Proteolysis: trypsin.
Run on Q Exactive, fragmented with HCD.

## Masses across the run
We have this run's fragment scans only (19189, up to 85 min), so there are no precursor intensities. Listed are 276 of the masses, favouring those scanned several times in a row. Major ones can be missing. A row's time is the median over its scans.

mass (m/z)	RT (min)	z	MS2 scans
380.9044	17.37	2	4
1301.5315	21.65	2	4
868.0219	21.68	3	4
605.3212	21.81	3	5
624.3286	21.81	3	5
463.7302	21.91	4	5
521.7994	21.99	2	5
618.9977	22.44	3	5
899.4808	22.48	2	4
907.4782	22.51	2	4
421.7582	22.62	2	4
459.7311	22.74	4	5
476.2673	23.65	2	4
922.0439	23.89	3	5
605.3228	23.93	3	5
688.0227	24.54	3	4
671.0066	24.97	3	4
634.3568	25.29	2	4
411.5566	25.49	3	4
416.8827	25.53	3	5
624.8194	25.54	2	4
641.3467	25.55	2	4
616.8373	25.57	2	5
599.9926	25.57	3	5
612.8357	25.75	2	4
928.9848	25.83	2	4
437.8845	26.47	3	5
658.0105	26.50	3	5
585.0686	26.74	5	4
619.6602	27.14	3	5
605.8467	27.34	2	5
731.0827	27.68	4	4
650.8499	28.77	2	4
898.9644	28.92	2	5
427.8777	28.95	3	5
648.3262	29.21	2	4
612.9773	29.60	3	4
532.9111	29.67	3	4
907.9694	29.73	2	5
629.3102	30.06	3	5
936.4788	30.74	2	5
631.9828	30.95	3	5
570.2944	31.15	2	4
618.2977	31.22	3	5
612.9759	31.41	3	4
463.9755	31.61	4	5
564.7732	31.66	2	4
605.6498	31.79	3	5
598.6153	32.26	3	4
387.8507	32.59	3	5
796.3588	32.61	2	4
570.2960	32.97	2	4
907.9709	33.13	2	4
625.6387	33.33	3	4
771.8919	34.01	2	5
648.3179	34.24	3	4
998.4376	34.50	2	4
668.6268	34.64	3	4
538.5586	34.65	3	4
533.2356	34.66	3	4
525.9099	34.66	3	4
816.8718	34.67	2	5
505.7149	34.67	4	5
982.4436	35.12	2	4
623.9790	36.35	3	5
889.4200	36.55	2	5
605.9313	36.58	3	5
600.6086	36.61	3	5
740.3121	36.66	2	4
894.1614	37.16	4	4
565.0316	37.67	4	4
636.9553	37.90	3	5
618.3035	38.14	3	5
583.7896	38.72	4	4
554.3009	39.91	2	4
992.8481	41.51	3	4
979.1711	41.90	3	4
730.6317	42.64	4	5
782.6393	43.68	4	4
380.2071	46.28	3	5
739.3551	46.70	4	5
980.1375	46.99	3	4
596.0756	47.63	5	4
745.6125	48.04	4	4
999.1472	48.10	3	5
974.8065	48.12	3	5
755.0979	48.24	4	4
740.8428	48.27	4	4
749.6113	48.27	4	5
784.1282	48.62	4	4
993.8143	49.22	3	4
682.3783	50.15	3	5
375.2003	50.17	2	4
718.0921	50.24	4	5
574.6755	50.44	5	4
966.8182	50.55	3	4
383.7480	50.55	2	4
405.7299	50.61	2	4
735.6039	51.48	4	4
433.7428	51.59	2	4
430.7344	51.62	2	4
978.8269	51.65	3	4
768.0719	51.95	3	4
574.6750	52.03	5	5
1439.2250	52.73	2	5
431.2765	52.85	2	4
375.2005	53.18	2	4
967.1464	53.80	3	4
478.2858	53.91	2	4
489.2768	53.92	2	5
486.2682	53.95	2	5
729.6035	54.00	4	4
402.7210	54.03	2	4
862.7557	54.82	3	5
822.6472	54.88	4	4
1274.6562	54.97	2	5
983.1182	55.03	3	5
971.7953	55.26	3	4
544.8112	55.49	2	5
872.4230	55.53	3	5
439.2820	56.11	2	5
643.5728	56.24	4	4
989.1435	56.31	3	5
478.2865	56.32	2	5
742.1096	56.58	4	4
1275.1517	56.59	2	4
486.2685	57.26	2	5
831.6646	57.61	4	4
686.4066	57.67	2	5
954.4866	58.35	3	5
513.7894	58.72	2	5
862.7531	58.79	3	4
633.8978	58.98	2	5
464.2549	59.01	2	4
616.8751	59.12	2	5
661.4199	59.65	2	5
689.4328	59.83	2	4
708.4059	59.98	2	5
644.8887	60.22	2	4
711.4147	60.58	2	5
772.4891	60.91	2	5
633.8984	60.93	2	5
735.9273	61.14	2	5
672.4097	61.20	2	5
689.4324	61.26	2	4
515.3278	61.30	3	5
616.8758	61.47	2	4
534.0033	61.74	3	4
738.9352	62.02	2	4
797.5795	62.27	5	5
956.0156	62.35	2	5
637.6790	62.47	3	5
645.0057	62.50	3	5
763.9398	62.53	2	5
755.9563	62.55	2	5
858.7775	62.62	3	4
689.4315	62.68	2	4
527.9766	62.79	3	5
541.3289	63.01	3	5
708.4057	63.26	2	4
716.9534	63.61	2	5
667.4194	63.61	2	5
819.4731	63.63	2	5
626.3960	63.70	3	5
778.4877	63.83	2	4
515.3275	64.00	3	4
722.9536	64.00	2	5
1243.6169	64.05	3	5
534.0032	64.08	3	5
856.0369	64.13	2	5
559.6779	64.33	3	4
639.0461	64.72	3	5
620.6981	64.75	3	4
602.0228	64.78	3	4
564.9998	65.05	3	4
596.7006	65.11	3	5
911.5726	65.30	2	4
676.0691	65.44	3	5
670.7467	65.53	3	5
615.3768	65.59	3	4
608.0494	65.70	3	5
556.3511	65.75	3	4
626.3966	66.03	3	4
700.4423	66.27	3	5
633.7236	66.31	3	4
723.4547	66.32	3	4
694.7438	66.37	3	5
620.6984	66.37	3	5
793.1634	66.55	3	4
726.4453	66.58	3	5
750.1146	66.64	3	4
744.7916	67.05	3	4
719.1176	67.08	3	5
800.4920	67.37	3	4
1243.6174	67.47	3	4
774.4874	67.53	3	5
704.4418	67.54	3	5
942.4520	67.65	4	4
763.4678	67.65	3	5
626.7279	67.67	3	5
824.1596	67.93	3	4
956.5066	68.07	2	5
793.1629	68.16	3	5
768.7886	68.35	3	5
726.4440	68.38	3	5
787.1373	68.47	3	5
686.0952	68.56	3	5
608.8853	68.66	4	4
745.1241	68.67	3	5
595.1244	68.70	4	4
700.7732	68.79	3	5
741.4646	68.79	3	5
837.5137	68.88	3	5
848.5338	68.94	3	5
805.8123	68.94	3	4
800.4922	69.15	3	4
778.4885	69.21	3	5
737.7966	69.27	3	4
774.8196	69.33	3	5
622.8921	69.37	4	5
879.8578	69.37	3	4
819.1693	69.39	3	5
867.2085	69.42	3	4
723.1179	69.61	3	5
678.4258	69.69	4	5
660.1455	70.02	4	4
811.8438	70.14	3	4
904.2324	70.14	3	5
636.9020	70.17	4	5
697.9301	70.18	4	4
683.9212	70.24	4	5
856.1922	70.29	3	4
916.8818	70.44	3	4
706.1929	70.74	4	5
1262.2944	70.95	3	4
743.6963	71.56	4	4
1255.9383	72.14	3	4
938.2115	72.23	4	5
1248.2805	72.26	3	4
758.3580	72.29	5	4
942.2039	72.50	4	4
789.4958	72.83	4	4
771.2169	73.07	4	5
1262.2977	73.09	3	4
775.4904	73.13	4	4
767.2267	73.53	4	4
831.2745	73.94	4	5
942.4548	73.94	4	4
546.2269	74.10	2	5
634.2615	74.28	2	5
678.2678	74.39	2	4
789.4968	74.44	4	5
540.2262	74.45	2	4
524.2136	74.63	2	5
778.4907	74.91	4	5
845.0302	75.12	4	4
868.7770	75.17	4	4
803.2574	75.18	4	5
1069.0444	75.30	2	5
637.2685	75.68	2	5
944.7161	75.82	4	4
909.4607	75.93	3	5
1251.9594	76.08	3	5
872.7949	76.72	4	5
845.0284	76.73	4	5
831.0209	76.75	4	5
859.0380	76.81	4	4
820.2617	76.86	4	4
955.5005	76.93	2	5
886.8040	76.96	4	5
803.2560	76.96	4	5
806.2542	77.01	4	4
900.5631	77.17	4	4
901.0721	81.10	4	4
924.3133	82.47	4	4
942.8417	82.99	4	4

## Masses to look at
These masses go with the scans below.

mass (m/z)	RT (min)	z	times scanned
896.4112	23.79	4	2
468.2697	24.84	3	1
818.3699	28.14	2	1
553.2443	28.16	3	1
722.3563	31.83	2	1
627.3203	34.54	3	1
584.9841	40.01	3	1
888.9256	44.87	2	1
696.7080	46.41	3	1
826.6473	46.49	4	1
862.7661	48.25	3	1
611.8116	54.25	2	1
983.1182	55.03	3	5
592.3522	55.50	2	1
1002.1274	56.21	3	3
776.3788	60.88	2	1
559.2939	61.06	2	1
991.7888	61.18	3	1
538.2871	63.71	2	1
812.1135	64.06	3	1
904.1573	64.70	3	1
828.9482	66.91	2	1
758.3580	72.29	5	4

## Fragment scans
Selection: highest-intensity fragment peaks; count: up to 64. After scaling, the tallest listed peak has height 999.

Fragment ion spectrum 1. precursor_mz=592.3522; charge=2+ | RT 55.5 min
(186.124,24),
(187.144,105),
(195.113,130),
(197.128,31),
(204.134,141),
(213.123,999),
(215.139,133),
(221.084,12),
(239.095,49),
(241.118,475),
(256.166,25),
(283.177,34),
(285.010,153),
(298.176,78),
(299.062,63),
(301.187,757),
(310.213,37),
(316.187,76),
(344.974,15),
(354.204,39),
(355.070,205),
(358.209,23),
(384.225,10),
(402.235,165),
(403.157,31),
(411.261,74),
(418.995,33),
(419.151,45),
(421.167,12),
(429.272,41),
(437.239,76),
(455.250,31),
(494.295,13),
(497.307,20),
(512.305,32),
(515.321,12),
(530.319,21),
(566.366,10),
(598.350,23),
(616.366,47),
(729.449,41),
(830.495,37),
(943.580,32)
Proposed sequence: no reliable match

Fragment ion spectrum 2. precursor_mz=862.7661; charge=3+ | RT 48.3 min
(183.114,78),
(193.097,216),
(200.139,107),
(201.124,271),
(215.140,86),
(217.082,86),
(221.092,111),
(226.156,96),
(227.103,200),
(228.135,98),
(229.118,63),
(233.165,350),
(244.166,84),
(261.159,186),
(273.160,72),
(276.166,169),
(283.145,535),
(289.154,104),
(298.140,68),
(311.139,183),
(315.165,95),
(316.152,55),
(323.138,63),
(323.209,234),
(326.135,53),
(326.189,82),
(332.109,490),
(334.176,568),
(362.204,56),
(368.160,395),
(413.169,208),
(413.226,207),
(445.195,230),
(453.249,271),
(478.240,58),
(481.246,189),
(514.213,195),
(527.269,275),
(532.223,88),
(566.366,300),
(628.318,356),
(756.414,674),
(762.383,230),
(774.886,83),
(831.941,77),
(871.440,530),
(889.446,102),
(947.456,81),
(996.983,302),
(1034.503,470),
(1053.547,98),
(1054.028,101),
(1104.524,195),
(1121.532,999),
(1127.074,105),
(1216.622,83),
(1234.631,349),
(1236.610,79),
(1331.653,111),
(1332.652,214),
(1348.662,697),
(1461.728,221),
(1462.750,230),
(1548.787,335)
Proposed sequence: IGYFLTDDLSLNLSYDKTNHTR 99%
Ions assigned: 276.166 y2 +TR | 413.226 y3 +H | 527.269 y4 +N | 628.318 y5 +T | 756.414 y6 +K | 871.440 y7 +D | 1034.503 y8 +Y | 1121.532 y9 +S | 1234.631 y10 +L | 1348.662 y11 +N | 1461.728 y12 +L | 1548.787 y13 +S | 774.886 y13++ | 996.983 y17++ | 1053.547 y18++ +L | 1127.074 y19++ +F | 334.176 b3 +IGY | 481.246 b4 +F | 1104.524 y9-NH3 | 1216.622 y10-H2O | 1331.653 y11-NH3 | 453.249 a4 | 183.114 int(LS-H2O) | 193.097 int(GY-CO) | 200.139 int(LN-CO) | 201.124 int(LS) | 215.140 int(LT) | 217.082 int(TD) | 221.092 int(GY) | 228.135 int(LN) | 229.118 int(DL) | 233.165 int(FL-CO) | 261.159 int(FL) | 283.145 int(YF-CO) | 298.140 int(DLS-H2O) | 311.139 int(YF) | 315.165 int(SLN) | 316.152 int(DLS) | 332.109 int(TDD) | 368.160 int(GYF) | 445.195 int(LTDD)

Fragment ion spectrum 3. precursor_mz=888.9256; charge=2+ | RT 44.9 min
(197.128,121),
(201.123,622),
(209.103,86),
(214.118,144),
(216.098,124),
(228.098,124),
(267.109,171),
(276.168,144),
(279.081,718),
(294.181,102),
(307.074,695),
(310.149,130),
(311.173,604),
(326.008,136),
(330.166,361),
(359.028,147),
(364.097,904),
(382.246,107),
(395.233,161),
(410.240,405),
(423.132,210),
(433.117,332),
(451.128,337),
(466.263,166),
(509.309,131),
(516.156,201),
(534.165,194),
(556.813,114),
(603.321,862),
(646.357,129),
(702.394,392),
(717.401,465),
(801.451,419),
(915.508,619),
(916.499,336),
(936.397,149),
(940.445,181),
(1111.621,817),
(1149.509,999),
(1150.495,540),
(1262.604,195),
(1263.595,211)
Proposed sequence: C[Pyro-carbamidomethyl]YGSTNPVNVVHATFK 75%; or another sequence or form 25%
Ions assigned: 294.181 y2 +FK | 395.233 y3 +T | 466.263 y4 +A | 603.321 y5 +H | 702.394 y6 +V | 801.451 y7 +V | 915.508 y8 +N | 1111.621 y10 +PV | 307.074 b2 +C[Pyro-carbamidomethyl]Y | 364.097 b3 +G | 451.128 b4 +S | 433.117 b4-H2O | 534.165 b5-H2O | 279.081 a2 | 423.132 a4 | 197.128 int(PV) | 209.103 int(HA) | 214.118 int(VN) | 216.098 int(TN) | 310.149 int(HAT) | 311.173 int(NPV) | 410.240 int(PVNV) | 509.309 int(PVNVV)

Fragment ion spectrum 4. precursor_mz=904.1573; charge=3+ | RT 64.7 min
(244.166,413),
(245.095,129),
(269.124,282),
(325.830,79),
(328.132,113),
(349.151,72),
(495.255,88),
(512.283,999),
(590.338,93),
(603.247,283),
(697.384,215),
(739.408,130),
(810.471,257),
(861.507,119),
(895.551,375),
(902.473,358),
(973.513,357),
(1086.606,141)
Proposed sequence: unassigned

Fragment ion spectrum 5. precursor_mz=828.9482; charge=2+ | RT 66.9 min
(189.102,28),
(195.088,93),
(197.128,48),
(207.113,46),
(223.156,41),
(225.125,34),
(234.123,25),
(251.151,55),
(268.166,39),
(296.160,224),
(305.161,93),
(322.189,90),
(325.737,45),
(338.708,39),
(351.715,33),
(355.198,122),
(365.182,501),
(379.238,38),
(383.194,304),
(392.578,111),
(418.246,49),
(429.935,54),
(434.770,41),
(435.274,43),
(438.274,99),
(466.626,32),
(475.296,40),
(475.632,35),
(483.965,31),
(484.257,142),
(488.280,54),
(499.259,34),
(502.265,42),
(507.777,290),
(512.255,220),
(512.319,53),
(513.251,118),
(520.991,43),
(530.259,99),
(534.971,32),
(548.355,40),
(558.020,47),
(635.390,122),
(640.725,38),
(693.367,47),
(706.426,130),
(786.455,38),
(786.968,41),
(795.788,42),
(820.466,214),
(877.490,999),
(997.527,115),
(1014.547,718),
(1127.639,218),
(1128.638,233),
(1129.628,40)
Proposed sequence: [Gln->pyro-Glu]-QLASFLHGNASLLFR 99%
Ions assigned: 322.189 y2 +FR | 435.274 y3 +L | 548.355 y4 +L | 635.390 y5 +S | 706.426 y6 +A | 820.466 y7 +N | 877.490 y8 +G | 1014.547 y9 +H | 507.777 y9++ | 1127.639 y10 +L | 225.125 b2 +[Gln->pyro-Glu]-QL | 296.160 b3 +A | 383.194 b4 +S | 530.259 b5 +F | 305.161 y2-NH3 | 418.246 y3-NH3 | 997.527 y9-NH3 | 499.259 y9-NH3++ | 207.113 b2-H2O | 365.182 b4-H2O | 512.255 b5-H2O | 197.128 a2 | 268.166 a3 | 355.198 a4 | 502.265 a5 | 195.088 int(HG) | 223.156 int(LH-CO) | 251.151 int(LH) | 1128.638 y10 isotope

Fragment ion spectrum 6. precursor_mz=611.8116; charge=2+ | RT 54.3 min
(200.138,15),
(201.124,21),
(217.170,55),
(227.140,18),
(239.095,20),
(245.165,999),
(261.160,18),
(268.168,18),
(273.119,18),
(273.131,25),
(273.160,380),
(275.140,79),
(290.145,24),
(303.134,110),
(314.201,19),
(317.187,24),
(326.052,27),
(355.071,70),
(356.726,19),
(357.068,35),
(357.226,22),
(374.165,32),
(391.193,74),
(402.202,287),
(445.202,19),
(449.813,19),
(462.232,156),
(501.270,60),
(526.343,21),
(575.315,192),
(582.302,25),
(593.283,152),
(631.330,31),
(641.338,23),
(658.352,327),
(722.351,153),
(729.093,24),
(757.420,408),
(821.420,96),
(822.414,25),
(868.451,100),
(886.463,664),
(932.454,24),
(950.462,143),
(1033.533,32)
Proposed sequence: [Delta:H(2)C(2)]-VFEVM[Oxidation]LATDR 85%; or another sequence or form 15%
Ions assigned: 290.145 y2 +DR | 391.193 y3 +T | 462.232 y4 +A | 575.315 y5 +L | 722.351 y6 +M[Oxidation] | 821.420 y7 +V | 950.462 y8 +E | 273.160 b2 +[Delta:H(2)C(2)]-VF | 402.202 b3 +E | 501.270 b4 +V | 273.119 y2-NH3 | 374.165 y3-NH3 | 445.202 y4-NH3 | 658.352 y6-CH4SO | 757.420 y7-CH4SO | 886.463 y8-CH4SO | 932.454 y8-H2O | 1033.533 y9-CH4SO | 245.165 a2

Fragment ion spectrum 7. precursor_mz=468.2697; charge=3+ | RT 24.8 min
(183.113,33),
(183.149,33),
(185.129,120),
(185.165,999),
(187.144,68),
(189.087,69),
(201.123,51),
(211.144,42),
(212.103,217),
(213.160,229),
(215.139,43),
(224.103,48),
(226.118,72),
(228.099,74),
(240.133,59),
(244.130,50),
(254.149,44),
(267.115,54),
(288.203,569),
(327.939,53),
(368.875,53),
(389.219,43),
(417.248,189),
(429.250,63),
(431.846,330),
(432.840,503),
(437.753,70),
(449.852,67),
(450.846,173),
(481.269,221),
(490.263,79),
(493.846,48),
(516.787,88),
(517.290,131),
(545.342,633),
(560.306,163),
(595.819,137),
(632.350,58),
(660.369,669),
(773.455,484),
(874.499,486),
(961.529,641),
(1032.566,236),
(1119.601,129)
Proposed sequence: VLASASTLDKELR 99%
Ions assigned: 288.203 y2 +LR | 417.248 y3 +E | 545.342 y4 +K | 660.369 y5 +D | 773.455 y6 +L | 874.499 y7 +T | 437.753 y7++ | 961.529 y8 +S | 481.269 y8++ | 1032.566 y9 +A | 516.787 y9++ | 1119.601 y10 +S | 560.306 y10++ | 595.819 y11++ +A | 213.160 b2 +VL | 185.165 a2 | 185.129 int(LA) | 187.144 int(TL-CO) | 189.087 int(ST) | 215.139 int(TL) | 244.130 int(DK)

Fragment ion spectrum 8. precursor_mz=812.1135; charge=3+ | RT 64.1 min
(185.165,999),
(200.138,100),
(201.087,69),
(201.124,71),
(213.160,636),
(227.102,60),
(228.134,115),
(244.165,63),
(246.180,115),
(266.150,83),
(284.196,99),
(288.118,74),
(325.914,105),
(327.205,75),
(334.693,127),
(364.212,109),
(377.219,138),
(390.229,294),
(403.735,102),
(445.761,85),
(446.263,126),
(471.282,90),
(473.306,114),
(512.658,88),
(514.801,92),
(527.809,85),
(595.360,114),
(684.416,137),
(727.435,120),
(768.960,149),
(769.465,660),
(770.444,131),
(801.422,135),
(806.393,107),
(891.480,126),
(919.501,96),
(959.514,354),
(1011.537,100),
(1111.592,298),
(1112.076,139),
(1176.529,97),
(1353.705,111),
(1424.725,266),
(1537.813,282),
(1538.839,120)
Proposed sequence: VLAESGLNIIAATSLTDAAQQVVK with a sodium ion in place of a proton (+21.982 Da) (unlocalised) 40%; or another sequence or form 60%
Ions assigned: 246.180 y2 +VK | 473.306 y4 +QV | 1353.705 y13 | 1424.725 y14 +A | 1537.813 y15 +I | 1011.537 y20++ | 1111.592 y22++ +AE | 213.160 b2 +VL | 284.196 b3 +A | 959.514 y19-NH3++ | 185.165 a2 | 200.138 int(LN-CO) | 201.087 int(AE) | 201.124 int(SL) | 228.134 int(LN) | 288.118 int(AES)

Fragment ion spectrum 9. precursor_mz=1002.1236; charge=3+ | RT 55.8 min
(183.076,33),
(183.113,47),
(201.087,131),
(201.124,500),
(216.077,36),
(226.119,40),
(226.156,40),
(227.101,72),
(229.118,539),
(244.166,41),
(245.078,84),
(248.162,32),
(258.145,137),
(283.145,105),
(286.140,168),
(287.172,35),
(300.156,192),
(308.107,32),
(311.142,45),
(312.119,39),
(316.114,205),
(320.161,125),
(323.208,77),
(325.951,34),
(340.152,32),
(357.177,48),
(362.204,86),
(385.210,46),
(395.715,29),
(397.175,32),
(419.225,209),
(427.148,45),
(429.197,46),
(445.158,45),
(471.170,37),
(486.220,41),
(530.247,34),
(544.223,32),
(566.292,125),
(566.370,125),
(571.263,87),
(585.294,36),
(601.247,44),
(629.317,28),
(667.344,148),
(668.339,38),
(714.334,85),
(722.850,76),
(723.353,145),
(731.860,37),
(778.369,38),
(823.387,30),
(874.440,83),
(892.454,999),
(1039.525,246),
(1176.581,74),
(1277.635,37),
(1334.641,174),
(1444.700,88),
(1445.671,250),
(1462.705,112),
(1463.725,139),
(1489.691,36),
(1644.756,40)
Proposed sequence: [Carbamidomethyl]-VEAEDLGVYYC[Carbamidomethyl]WQGTHFPQTFGGGTK 50%; or VE[Carbamidomethyl]AEDLGVYYC[Carbamidomethyl]WQGTHFPQTFGGGTK 5%; or VEAE[Carbamidomethyl]DLGVYYC[Carbamidomethyl]WQGTHFPQTFGGGTK 5%; or another sequence or form 40%
Too few site-determining ions to place the modification firmly.
Ions assigned (first sequence): 248.162 y2 +TK | 362.204 y4 +GG | 419.225 y5 +G | 566.292 y6 +F | 667.344 y7 +T | 892.454 y9 +PQ | 1039.525 y10 +F | 1176.581 y11 +H | 1277.635 y12 +T | 1334.641 y13 +G | 1462.705 y14 +Q | 731.860 y14++ | 286.140 b2 +[Carbamidomethyl]-VE | 357.177 b3 +A | 486.220 b4 +E | 601.247 b5 +D | 714.334 b6 +L | 287.172 y3-H2O | 778.369 y8-NH3 | 874.440 y9-H2O | 1444.700 y14-H2O | 1445.671 y14-NH3 | 722.850 y14-H2O++ | 723.353 y14-NH3++ | 258.145 a2 | 183.076 int(EA-H2O) | 201.087 int(EA) | 201.124 int(DL-CO) | 226.119 int(PQ) | 229.118 int(DL) | 245.078 int(ED) | 316.114 int(AED) | 320.161 int(GVY) | 385.210 int(DLGV) | 429.197 int(AEDL) | 445.158 int(EAED)

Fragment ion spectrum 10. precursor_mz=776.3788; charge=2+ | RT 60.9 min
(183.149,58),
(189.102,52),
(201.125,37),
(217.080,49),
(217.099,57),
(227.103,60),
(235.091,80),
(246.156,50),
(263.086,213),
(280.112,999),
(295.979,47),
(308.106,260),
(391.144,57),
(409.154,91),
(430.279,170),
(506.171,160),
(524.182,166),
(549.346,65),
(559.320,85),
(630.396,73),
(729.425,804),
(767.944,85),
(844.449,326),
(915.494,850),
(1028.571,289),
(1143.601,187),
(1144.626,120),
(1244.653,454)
Proposed sequence: C[Carbamidomethyl]FTDIADGIEALAR 99%
Ions assigned: 246.156 y2 +AR | 430.279 y4 +AL | 559.320 y5 +E | 729.425 y7 +GI | 844.449 y8 +D | 915.494 y9 +A | 1028.571 y10 +I | 1143.601 y11 +D | 1244.653 y12 +T | 308.106 b2 +C[Carbamidomethyl]F | 409.154 b3 +T | 524.182 b4 +D | 391.144 b3-H2O | 506.171 b4-H2O | 280.112 a2 | 217.080 int(TD)

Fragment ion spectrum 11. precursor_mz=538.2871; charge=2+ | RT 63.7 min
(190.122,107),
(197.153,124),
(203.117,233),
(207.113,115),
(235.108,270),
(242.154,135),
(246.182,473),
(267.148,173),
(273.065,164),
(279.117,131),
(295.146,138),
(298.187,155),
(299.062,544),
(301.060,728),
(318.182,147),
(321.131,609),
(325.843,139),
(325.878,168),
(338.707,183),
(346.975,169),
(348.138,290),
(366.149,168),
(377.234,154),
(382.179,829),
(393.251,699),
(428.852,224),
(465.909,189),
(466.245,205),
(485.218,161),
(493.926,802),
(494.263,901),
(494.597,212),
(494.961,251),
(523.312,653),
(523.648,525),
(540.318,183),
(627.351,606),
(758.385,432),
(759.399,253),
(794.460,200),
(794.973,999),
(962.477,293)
Proposed sequence: LGFMSFFVK 99%
Ions assigned: 246.182 y2 +VK | 393.251 y3 +F | 540.318 y4 +F | 627.351 y5 +S | 758.385 y6 +M | 962.477 y8 +GF | 318.182 b3 +LGF | 348.138 int(FMS-H2O) | 366.149 int(FMS) | 382.179 int(SFF)

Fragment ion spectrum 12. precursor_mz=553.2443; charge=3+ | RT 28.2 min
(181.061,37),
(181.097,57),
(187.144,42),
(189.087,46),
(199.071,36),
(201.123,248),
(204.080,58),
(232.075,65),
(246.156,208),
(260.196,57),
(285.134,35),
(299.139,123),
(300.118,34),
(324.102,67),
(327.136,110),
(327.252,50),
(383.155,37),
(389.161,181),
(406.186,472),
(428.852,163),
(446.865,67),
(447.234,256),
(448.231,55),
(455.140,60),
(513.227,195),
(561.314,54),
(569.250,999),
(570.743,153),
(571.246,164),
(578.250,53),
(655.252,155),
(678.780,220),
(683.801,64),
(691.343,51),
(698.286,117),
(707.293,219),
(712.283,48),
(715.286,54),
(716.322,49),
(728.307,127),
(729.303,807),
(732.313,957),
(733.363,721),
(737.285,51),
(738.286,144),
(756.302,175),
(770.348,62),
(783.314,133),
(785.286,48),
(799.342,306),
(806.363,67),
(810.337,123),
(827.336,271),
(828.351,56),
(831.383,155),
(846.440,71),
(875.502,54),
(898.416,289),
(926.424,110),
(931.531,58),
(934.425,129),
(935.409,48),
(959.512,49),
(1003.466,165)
Proposed sequence: SLTSEDTAVYYC[Carbamidomethyl]AR and a sodium ion in place of a proton (+21.982 Da), position not fixed by the fragments 90%
Ions assigned: 246.156 y2 +AR | 406.186 y3 +C[Carbamidomethyl] | 569.250 y4 +Y | 732.313 y5 +Y | 831.383 y6 +V | 1003.466 y8 +TA | 570.743 y9++ +D[Cation:Na] | 678.780 y11++ +SE | 729.303 y12++ +T | 201.123 b2 +SL | 655.252 b6 | 756.302 b7 +T | 827.336 b8 +A | 389.161 y3-NH3 | 715.286 y5-NH3 | 738.286 b7-H2O | 728.307 a7 | 799.342 a8 | 189.087 int(TS) | 204.080 int(C[Carbamidomethyl]A-CO) | 232.075 int(C[Carbamidomethyl]A) | 299.139 int(YY-CO) | 324.102 int(YC[Carbamidomethyl]) | 327.136 int(YY) | 455.140 int(TSED[Cation:Na]) | 571.246 y9++ isotope

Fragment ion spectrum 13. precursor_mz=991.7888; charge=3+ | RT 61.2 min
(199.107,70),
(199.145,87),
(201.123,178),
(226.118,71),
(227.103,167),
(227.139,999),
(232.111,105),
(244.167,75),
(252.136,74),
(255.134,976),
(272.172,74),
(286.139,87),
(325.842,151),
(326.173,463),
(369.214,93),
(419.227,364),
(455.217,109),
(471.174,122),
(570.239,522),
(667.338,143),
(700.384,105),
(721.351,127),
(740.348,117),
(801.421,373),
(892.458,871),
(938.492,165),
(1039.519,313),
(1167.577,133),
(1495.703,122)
Proposed sequence: [Delta:H(2)C(2)]-VEAEDLGVYYC[Carbamidomethyl]WQGTHFPQTFGGGTK 40%; or another sequence or form 60%
Ions assigned: 419.227 y5 | 667.338 y7 +TF | 892.458 y9 +PQ | 1039.519 y10 +F | 255.134 b2 +[Delta:H(2)C(2)]-VE | 326.173 b3 +A | 455.217 b4 +E | 570.239 b5 +D | 740.348 b7 +LG | 227.139 a2 | 226.118 int(PQ) | 286.139 int(DLG)

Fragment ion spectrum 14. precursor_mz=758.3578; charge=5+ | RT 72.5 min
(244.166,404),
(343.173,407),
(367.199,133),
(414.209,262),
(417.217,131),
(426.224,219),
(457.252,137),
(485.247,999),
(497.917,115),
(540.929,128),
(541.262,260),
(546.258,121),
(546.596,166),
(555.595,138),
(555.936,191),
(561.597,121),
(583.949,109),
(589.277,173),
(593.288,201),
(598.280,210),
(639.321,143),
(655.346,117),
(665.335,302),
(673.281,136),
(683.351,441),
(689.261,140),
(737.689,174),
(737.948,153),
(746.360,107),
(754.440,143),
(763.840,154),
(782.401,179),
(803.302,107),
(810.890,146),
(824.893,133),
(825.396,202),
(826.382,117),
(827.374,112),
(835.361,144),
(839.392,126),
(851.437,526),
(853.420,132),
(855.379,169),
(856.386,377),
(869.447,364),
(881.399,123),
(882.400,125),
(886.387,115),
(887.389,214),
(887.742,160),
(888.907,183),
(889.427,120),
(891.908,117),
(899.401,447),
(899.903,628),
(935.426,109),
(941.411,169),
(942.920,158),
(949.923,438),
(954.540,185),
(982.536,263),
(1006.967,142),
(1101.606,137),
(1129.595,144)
Proposed sequence: no peptide assigned

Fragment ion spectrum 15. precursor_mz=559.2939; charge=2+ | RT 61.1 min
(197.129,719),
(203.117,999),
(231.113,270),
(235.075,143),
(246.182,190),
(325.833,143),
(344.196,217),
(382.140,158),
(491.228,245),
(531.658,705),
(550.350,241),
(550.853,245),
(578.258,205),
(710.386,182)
Proposed sequence: [Delta:H(2)C(2)]-LGFM[Oxidation]SFFVK 90%
Ions assigned: 246.182 y2 +VK | 197.129 b2 +[Delta:H(2)C(2)]-LG | 344.196 b3 +F | 491.228 b4 +M[Oxidation] | 578.258 b5 +S | 710.386 y6-CH4SO | 382.140 int(FM[Oxidation]S)

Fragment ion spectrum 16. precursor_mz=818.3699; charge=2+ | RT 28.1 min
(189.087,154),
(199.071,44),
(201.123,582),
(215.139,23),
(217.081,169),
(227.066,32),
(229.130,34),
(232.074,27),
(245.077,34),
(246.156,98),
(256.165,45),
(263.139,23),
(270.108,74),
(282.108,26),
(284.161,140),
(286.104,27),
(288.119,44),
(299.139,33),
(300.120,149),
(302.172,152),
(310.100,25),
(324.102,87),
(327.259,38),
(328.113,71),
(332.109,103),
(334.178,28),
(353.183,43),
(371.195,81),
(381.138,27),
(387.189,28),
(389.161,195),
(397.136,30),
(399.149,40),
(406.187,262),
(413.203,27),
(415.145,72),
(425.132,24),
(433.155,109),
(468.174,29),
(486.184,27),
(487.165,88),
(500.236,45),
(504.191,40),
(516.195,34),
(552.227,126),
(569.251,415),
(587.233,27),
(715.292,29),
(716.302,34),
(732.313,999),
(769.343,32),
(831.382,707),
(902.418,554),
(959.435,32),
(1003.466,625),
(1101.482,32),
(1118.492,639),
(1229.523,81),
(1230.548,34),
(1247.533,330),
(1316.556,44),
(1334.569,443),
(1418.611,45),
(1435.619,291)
Compared with scan 12, this peptide measures about 21.99 Da lighter. Shared peaks include scan 12's b2, y2, y3, y4, y5, y6 and y8.
Proposed sequence: SLTSEDTAVYYC[Carbamidomethyl]AR 99%
Ions assigned: 246.156 y2 +AR | 406.187 y3 +C[Carbamidomethyl] | 569.251 y4 +Y | 732.313 y5 +Y | 831.382 y6 +V | 902.418 y7 +A | 1003.466 y8 +T | 1118.492 y9 +D | 1247.533 y10 +E | 1334.569 y11 +S | 1435.619 y12 +T | 201.123 b2 +SL | 302.172 b3 +T | 1230.548 b11 | 229.130 y2-NH3 | 389.161 y3-NH3 | 552.227 y4-NH3 | 715.292 y5-NH3 | 1229.523 y10-H2O | 1316.556 y11-H2O | 284.161 b3-H2O | 371.195 b4-H2O | 500.236 b5-H2O | 189.087 int(TS) | 199.071 int(SE-H2O) | 215.139 int(LT) | 217.081 int(SE) | 227.066 int(ED-H2O) | 232.074 int(C[Carbamidomethyl]A) | 245.077 int(ED) | 263.139 int(VY) | 270.108 int(DTA-H2O) | 288.119 int(DTA) | 324.102 int(YC[Carbamidomethyl]) | 332.109 int(SED) | 334.178 int(AVY) | 387.189 int(DTAV) | 433.155 int(TSED) | 487.165 int(YYC[Carbamidomethyl])

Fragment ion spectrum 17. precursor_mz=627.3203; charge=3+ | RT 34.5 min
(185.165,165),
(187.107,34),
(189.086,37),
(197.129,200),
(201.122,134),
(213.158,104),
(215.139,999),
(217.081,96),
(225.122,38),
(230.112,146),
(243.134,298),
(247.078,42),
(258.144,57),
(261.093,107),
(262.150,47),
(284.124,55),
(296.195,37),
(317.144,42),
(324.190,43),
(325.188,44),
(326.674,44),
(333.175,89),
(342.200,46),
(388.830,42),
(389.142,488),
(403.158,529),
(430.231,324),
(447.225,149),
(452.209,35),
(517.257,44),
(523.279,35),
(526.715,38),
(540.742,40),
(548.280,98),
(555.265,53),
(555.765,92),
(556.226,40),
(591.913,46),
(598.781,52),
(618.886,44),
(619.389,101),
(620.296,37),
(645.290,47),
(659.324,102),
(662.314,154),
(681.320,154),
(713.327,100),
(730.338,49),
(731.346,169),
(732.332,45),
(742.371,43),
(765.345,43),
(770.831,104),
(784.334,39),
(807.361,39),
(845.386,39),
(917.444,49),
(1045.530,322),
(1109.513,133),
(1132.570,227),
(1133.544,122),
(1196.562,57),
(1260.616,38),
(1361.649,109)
Proposed sequence: no reliable match

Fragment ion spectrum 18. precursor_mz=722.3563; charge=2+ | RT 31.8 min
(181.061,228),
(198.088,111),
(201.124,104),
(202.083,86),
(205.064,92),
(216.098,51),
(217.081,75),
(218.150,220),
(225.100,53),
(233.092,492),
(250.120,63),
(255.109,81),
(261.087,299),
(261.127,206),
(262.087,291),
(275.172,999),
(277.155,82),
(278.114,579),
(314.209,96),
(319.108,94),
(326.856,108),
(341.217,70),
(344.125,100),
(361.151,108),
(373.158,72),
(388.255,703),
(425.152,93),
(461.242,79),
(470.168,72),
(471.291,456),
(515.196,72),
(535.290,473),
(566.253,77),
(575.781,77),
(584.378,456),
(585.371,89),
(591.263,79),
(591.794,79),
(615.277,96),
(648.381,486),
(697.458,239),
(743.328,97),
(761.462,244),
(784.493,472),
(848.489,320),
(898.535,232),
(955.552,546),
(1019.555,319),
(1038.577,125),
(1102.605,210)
Proposed sequence: YNM[Oxidation]GNSLLM[Oxidation]IGAK 99%
Ions assigned: 218.150 y2 +AK | 275.172 y3 +G | 388.255 y4 +I | 535.290 y5 +M[Oxidation] | 648.381 y6 +L | 761.462 y7 +L | 848.489 y8 +S | 1019.555 y10 +GN | 278.114 b2 +YN | 425.152 b3 +M[Oxidation] | 201.124 y2-NH3 | 471.291 y5-CH4SO | 584.378 y6-CH4SO | 697.458 y7-CH4SO | 784.493 y8-CH4SO | 898.535 y9-CH4SO | 955.552 y10-CH4SO | 261.087 b2-NH3 | 361.151 b3-CH4SO | 250.120 a2 | 202.083 int(NS) | 205.064 int(M[Oxidation]G) | 261.127 int(LM[Oxidation]) | 262.087 int(NM[Oxidation]) | 314.209 int(SLL) | 319.108 int(NM[Oxidation]G) | 461.242 int(SLLM[Oxidation])

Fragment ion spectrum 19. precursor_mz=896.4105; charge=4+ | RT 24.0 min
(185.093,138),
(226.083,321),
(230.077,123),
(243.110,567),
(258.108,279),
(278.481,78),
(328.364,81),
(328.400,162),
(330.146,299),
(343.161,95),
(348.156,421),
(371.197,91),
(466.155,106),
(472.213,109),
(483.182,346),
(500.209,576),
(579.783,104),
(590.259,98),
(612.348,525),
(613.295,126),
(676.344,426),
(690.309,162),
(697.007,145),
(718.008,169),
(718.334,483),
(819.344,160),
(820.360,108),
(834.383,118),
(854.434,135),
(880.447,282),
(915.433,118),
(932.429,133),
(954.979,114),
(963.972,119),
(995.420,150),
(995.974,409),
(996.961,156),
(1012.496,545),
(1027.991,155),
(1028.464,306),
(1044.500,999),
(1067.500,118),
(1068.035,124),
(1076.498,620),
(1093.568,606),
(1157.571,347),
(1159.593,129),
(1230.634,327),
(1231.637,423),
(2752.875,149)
Proposed sequence: NQQEIPSYLNDEPPEGSM[Oxidation]KDHPQQQPGM[Oxidation]LSR 30%; or NQQEIPSYLNDEPPEGSM[Oxidation]KDHPQQQP[Oxidation]GMLSR 5%; or another sequence or form 65%
Too few site-determining ions to place the modification firmly.
Ions assigned (first sequence): 676.344 y6 | 1157.571 y10 | 1027.991 y18++ | 1076.498 y19++ +P | 718.008 y19+++ | 1028.464 y27+++ | 243.110 b2 +NQ | 500.209 b4 +QE | 613.295 b5 +I | 612.348 y6-CH4SO | 915.433 y8-NH3 | 1093.568 y10-CH4SO | 1230.634 y11-CH4SO | 834.383 y14-NH3++ | 995.974 y18-CH4SO++ | 1044.500 y19-CH4SO++ | 1067.500 y19-H2O++ | 226.083 b2-NH3 | 483.182 b4-NH3 | 472.213 a4 | 330.146 int(PSY-H2O) | 343.161 int(LND) | 348.156 int(PSY) | 690.309 int(PSYLND) | 1231.637 y11-CH4SO isotope

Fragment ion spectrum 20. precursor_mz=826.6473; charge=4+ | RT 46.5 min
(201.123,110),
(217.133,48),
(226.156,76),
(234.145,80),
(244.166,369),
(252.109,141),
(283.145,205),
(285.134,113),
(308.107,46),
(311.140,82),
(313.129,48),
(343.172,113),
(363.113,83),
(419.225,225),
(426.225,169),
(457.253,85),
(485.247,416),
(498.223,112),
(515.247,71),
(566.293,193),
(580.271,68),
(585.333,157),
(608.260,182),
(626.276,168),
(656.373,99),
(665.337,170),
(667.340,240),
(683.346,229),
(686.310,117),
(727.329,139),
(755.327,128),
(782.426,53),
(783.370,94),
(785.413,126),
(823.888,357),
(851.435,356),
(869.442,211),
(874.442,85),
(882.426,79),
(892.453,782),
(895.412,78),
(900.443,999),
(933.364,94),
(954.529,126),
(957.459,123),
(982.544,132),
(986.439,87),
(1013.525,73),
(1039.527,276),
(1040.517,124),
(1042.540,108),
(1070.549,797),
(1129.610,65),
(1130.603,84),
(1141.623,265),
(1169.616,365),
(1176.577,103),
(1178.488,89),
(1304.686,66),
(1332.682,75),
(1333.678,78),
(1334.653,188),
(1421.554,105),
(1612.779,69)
Proposed sequence: ISRVEAEDLGVYYC[Carbamidomethyl]WQGTHFPQTFGGGTK 99%
Ions assigned: 419.225 y5 | 566.293 y6 +F | 667.340 y7 +T | 892.453 y9 +PQ | 1039.527 y10 +F | 1176.577 y11 +H | 1334.653 y13 +GT | 986.439 y17++ | 201.123 b2 +IS | 585.333 b5 +RVE | 656.373 b6 +A | 785.413 b7 +E | 900.443 b8 +D | 1013.525 b9 +L | 1070.549 b10 +G | 1169.616 b11 +V | 1332.682 b12 +Y | 874.442 y9-H2O | 882.426 b8-H2O | 1141.623 a11 | 1304.686 a12 | 285.134 int(HF) | 1333.678 b12 isotope

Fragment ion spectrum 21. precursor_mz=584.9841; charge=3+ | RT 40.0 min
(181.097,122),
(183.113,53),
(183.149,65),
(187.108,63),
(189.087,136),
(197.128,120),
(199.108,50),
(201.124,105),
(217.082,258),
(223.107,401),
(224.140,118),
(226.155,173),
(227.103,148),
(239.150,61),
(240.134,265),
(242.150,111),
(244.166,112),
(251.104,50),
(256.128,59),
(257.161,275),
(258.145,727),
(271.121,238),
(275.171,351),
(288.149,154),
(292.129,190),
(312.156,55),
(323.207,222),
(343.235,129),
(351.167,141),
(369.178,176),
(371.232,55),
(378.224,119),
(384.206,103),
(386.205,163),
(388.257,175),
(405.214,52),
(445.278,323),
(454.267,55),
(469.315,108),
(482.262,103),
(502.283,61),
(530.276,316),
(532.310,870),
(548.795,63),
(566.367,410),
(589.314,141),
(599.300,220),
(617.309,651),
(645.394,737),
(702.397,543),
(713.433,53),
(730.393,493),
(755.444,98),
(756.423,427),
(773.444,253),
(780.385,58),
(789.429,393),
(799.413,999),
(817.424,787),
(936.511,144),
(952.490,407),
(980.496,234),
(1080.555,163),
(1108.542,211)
Proposed sequence: MRLESLSYQLSGLQK 99%
Ions assigned: 275.171 y2 +QK | 388.257 y3 +L | 445.278 y4 +G | 532.310 y5 +S | 645.394 y6 +L | 773.444 y7 +Q | 936.511 y8 +Y | 288.149 b2 +MR | 201.124 b3++ +L | 530.276 b4 +E | 617.309 b5 +S | 730.393 b6 +L | 817.424 b7 +S | 980.496 b8 +Y | 1108.542 b9 +Q | 257.161 y2-H2O | 258.145 y2-NH3 | 371.232 y3-NH3 | 755.444 y7-H2O | 756.423 y7-NH3 | 378.224 y7-H2O++ | 271.121 b2-NH3 | 384.206 b3-NH3 | 599.300 b5-H2O | 799.413 b7-H2O | 502.283 a4 | 589.314 a5 | 702.397 a6 | 789.429 a7 | 952.490 a8 | 1080.555 a9 | 189.087 int(ES-CO) | 217.082 int(ES) | 223.107 int(SY-CO) | 242.150 int(QL) | 251.104 int(SY) | 292.129 int(YQ) | 386.205 int(QLSG) | 405.214 int(YQL)

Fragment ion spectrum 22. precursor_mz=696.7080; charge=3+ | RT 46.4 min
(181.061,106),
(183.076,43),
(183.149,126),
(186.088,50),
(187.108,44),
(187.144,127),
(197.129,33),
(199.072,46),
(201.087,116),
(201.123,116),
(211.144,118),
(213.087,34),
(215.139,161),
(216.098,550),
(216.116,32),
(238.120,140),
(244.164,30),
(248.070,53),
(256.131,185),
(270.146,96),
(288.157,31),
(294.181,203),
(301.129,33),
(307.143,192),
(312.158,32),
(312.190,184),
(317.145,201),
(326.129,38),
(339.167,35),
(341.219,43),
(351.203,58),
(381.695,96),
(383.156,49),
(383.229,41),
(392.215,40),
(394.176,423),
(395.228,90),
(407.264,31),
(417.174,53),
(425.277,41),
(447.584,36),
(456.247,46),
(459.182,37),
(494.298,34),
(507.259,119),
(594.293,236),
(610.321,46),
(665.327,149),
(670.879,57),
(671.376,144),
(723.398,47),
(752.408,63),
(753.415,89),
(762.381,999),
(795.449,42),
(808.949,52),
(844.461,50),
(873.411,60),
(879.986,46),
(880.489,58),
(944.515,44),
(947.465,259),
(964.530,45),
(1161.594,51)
Proposed sequence: TQSPLTLSVTIGQPASISC[Carbamidomethyl]K 90%
Ions assigned: 307.143 y2 +C[Carbamidomethyl]K | 394.176 y3 +S | 507.259 y4 +I | 594.293 y5 +S | 665.327 y6 +A | 762.381 y7 +P | 381.695 y7++ | 947.465 y9 +GQ | 1161.594 y11 +TI | 317.145 b3 +TQS | 873.411 y8-NH3 | 213.087 b2-NH3 | 610.321 b6-H2O | 723.398 b7-H2O | 183.149 int(PL-CO) | 186.088 int(GQ) | 187.108 int(SV) | 187.144 int(LT-CO) | 197.129 int(LT-H2O) | 201.123 int(LS) | 211.144 int(PL) | 215.139 int(LT) | 216.098 int(QS) | 238.120 int(PAS-H2O) | 248.070 int(SC[Carbamidomethyl]) | 256.131 int(PAS) | 270.146 int(SVT-H2O) | 288.157 int(SVT) | 294.181 int(PLT-H2O) | 312.190 int(PLT) | 425.277 int(PLTL) | 456.247 int(PASIS)

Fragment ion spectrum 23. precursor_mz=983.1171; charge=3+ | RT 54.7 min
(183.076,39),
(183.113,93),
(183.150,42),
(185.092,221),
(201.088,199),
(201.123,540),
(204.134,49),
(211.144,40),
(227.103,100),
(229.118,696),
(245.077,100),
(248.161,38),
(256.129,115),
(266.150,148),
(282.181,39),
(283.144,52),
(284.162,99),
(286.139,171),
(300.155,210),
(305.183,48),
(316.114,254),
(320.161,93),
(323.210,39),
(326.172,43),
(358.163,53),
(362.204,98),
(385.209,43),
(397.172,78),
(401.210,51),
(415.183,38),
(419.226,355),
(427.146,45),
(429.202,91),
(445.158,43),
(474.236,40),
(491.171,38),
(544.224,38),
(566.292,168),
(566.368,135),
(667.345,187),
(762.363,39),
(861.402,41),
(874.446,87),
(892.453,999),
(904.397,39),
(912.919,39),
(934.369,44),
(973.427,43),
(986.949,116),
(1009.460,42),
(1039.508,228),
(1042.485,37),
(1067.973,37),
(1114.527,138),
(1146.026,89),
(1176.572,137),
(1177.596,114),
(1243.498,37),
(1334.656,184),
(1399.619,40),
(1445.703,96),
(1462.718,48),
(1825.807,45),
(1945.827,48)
Compared with scan 20, this peptide measures about 356.23 Da lighter. The peaks in common include scan 20's y5, y6, y7, y9, y10, y11 and y13. Shifted by that mass: scan 20's b8 to 544.224 (b5 here).
Proposed sequence: VEAEDLGVYYC[Carbamidomethyl]WQGTHFPQTFGGGTK 99%
Ions assigned: 248.161 y2 +TK | 305.183 y3 +G | 362.204 y4 +G | 419.226 y5 +G | 566.292 y6 +F | 667.345 y7 +T | 892.453 y9 +PQ | 1039.508 y10 +F | 1176.572 y11 +H | 1334.656 y13 +GT | 1462.718 y14 +Q | 1067.973 y18++ | 1146.026 y20++ +GV | 229.118 b2 +VE | 300.155 b3 +A | 429.202 b4 +E | 544.224 b5 +D | 401.210 y5-H2O | 874.446 y9-H2O | 1445.703 y14-NH3 | 201.123 a2 | 183.076 int(EA-H2O) | 201.088 int(EA) | 245.077 int(ED) | 286.139 int(DLG) | 316.114 int(AED) | 320.161 int(GVY) | 358.163 int(EDL) | 385.209 int(DLGV) | 415.183 int(EDLG) | 445.158 int(EAED) | 474.236 int(FPQT)

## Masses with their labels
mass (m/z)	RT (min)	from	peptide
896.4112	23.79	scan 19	NQQEIPSYLNDEPPEGSM[Oxidation]KDHPQQQPGM[Oxidation]LSR (only a guess)
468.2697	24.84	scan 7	VLASASTLDKELR
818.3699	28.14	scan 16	SLTSEDTAVYYC[Carbamidomethyl]AR
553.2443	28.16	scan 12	SLTSEDTAVYYC[Carbamidomethyl]AR with a sodium ion in place of a proton (+21.982 Da) (unlocalised)
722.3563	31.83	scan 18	YNM[Oxidation]GNSLLM[Oxidation]IGAK
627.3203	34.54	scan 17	unknown
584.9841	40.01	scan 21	MRLESLSYQLSGLQK
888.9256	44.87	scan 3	C[Pyro-carbamidomethyl]YGSTNPVNVVHATFK (uncertain)
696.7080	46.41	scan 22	TQSPLTLSVTIGQPASISC[Carbamidomethyl]K
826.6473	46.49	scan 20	ISRVEAEDLGVYYC[Carbamidomethyl]WQGTHFPQTFGGGTK
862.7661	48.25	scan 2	IGYFLTDDLSLNLSYDKTNHTR
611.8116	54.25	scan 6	[Delta:H(2)C(2)]-VFEVM[Oxidation]LATDR
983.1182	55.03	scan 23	VEAEDLGVYYC[Carbamidomethyl]WQGTHFPQTFGGGTK
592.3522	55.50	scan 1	unknown
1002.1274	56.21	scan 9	[Carbamidomethyl]-VEAEDLGVYYC[Carbamidomethyl]WQGTHFPQTFGGGTK (uncertain)
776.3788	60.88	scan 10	C[Carbamidomethyl]FTDIADGIEALAR
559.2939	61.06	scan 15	[Delta:H(2)C(2)]-LGFM[Oxidation]SFFVK
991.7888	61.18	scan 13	[Delta:H(2)C(2)]-VEAEDLGVYYC[Carbamidomethyl]WQGTHFPQTFGGGTK (only a guess)
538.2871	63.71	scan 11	LGFMSFFVK
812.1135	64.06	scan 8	VLAESGLNIIAATSLTDAAQQVVK with a sodium ion in place of a proton (+21.982 Da); the site is not settled (only a guess)
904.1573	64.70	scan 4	unknown
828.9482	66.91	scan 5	[Gln->pyro-Glu]-QLASFLHGNASLLFR
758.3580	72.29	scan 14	unknown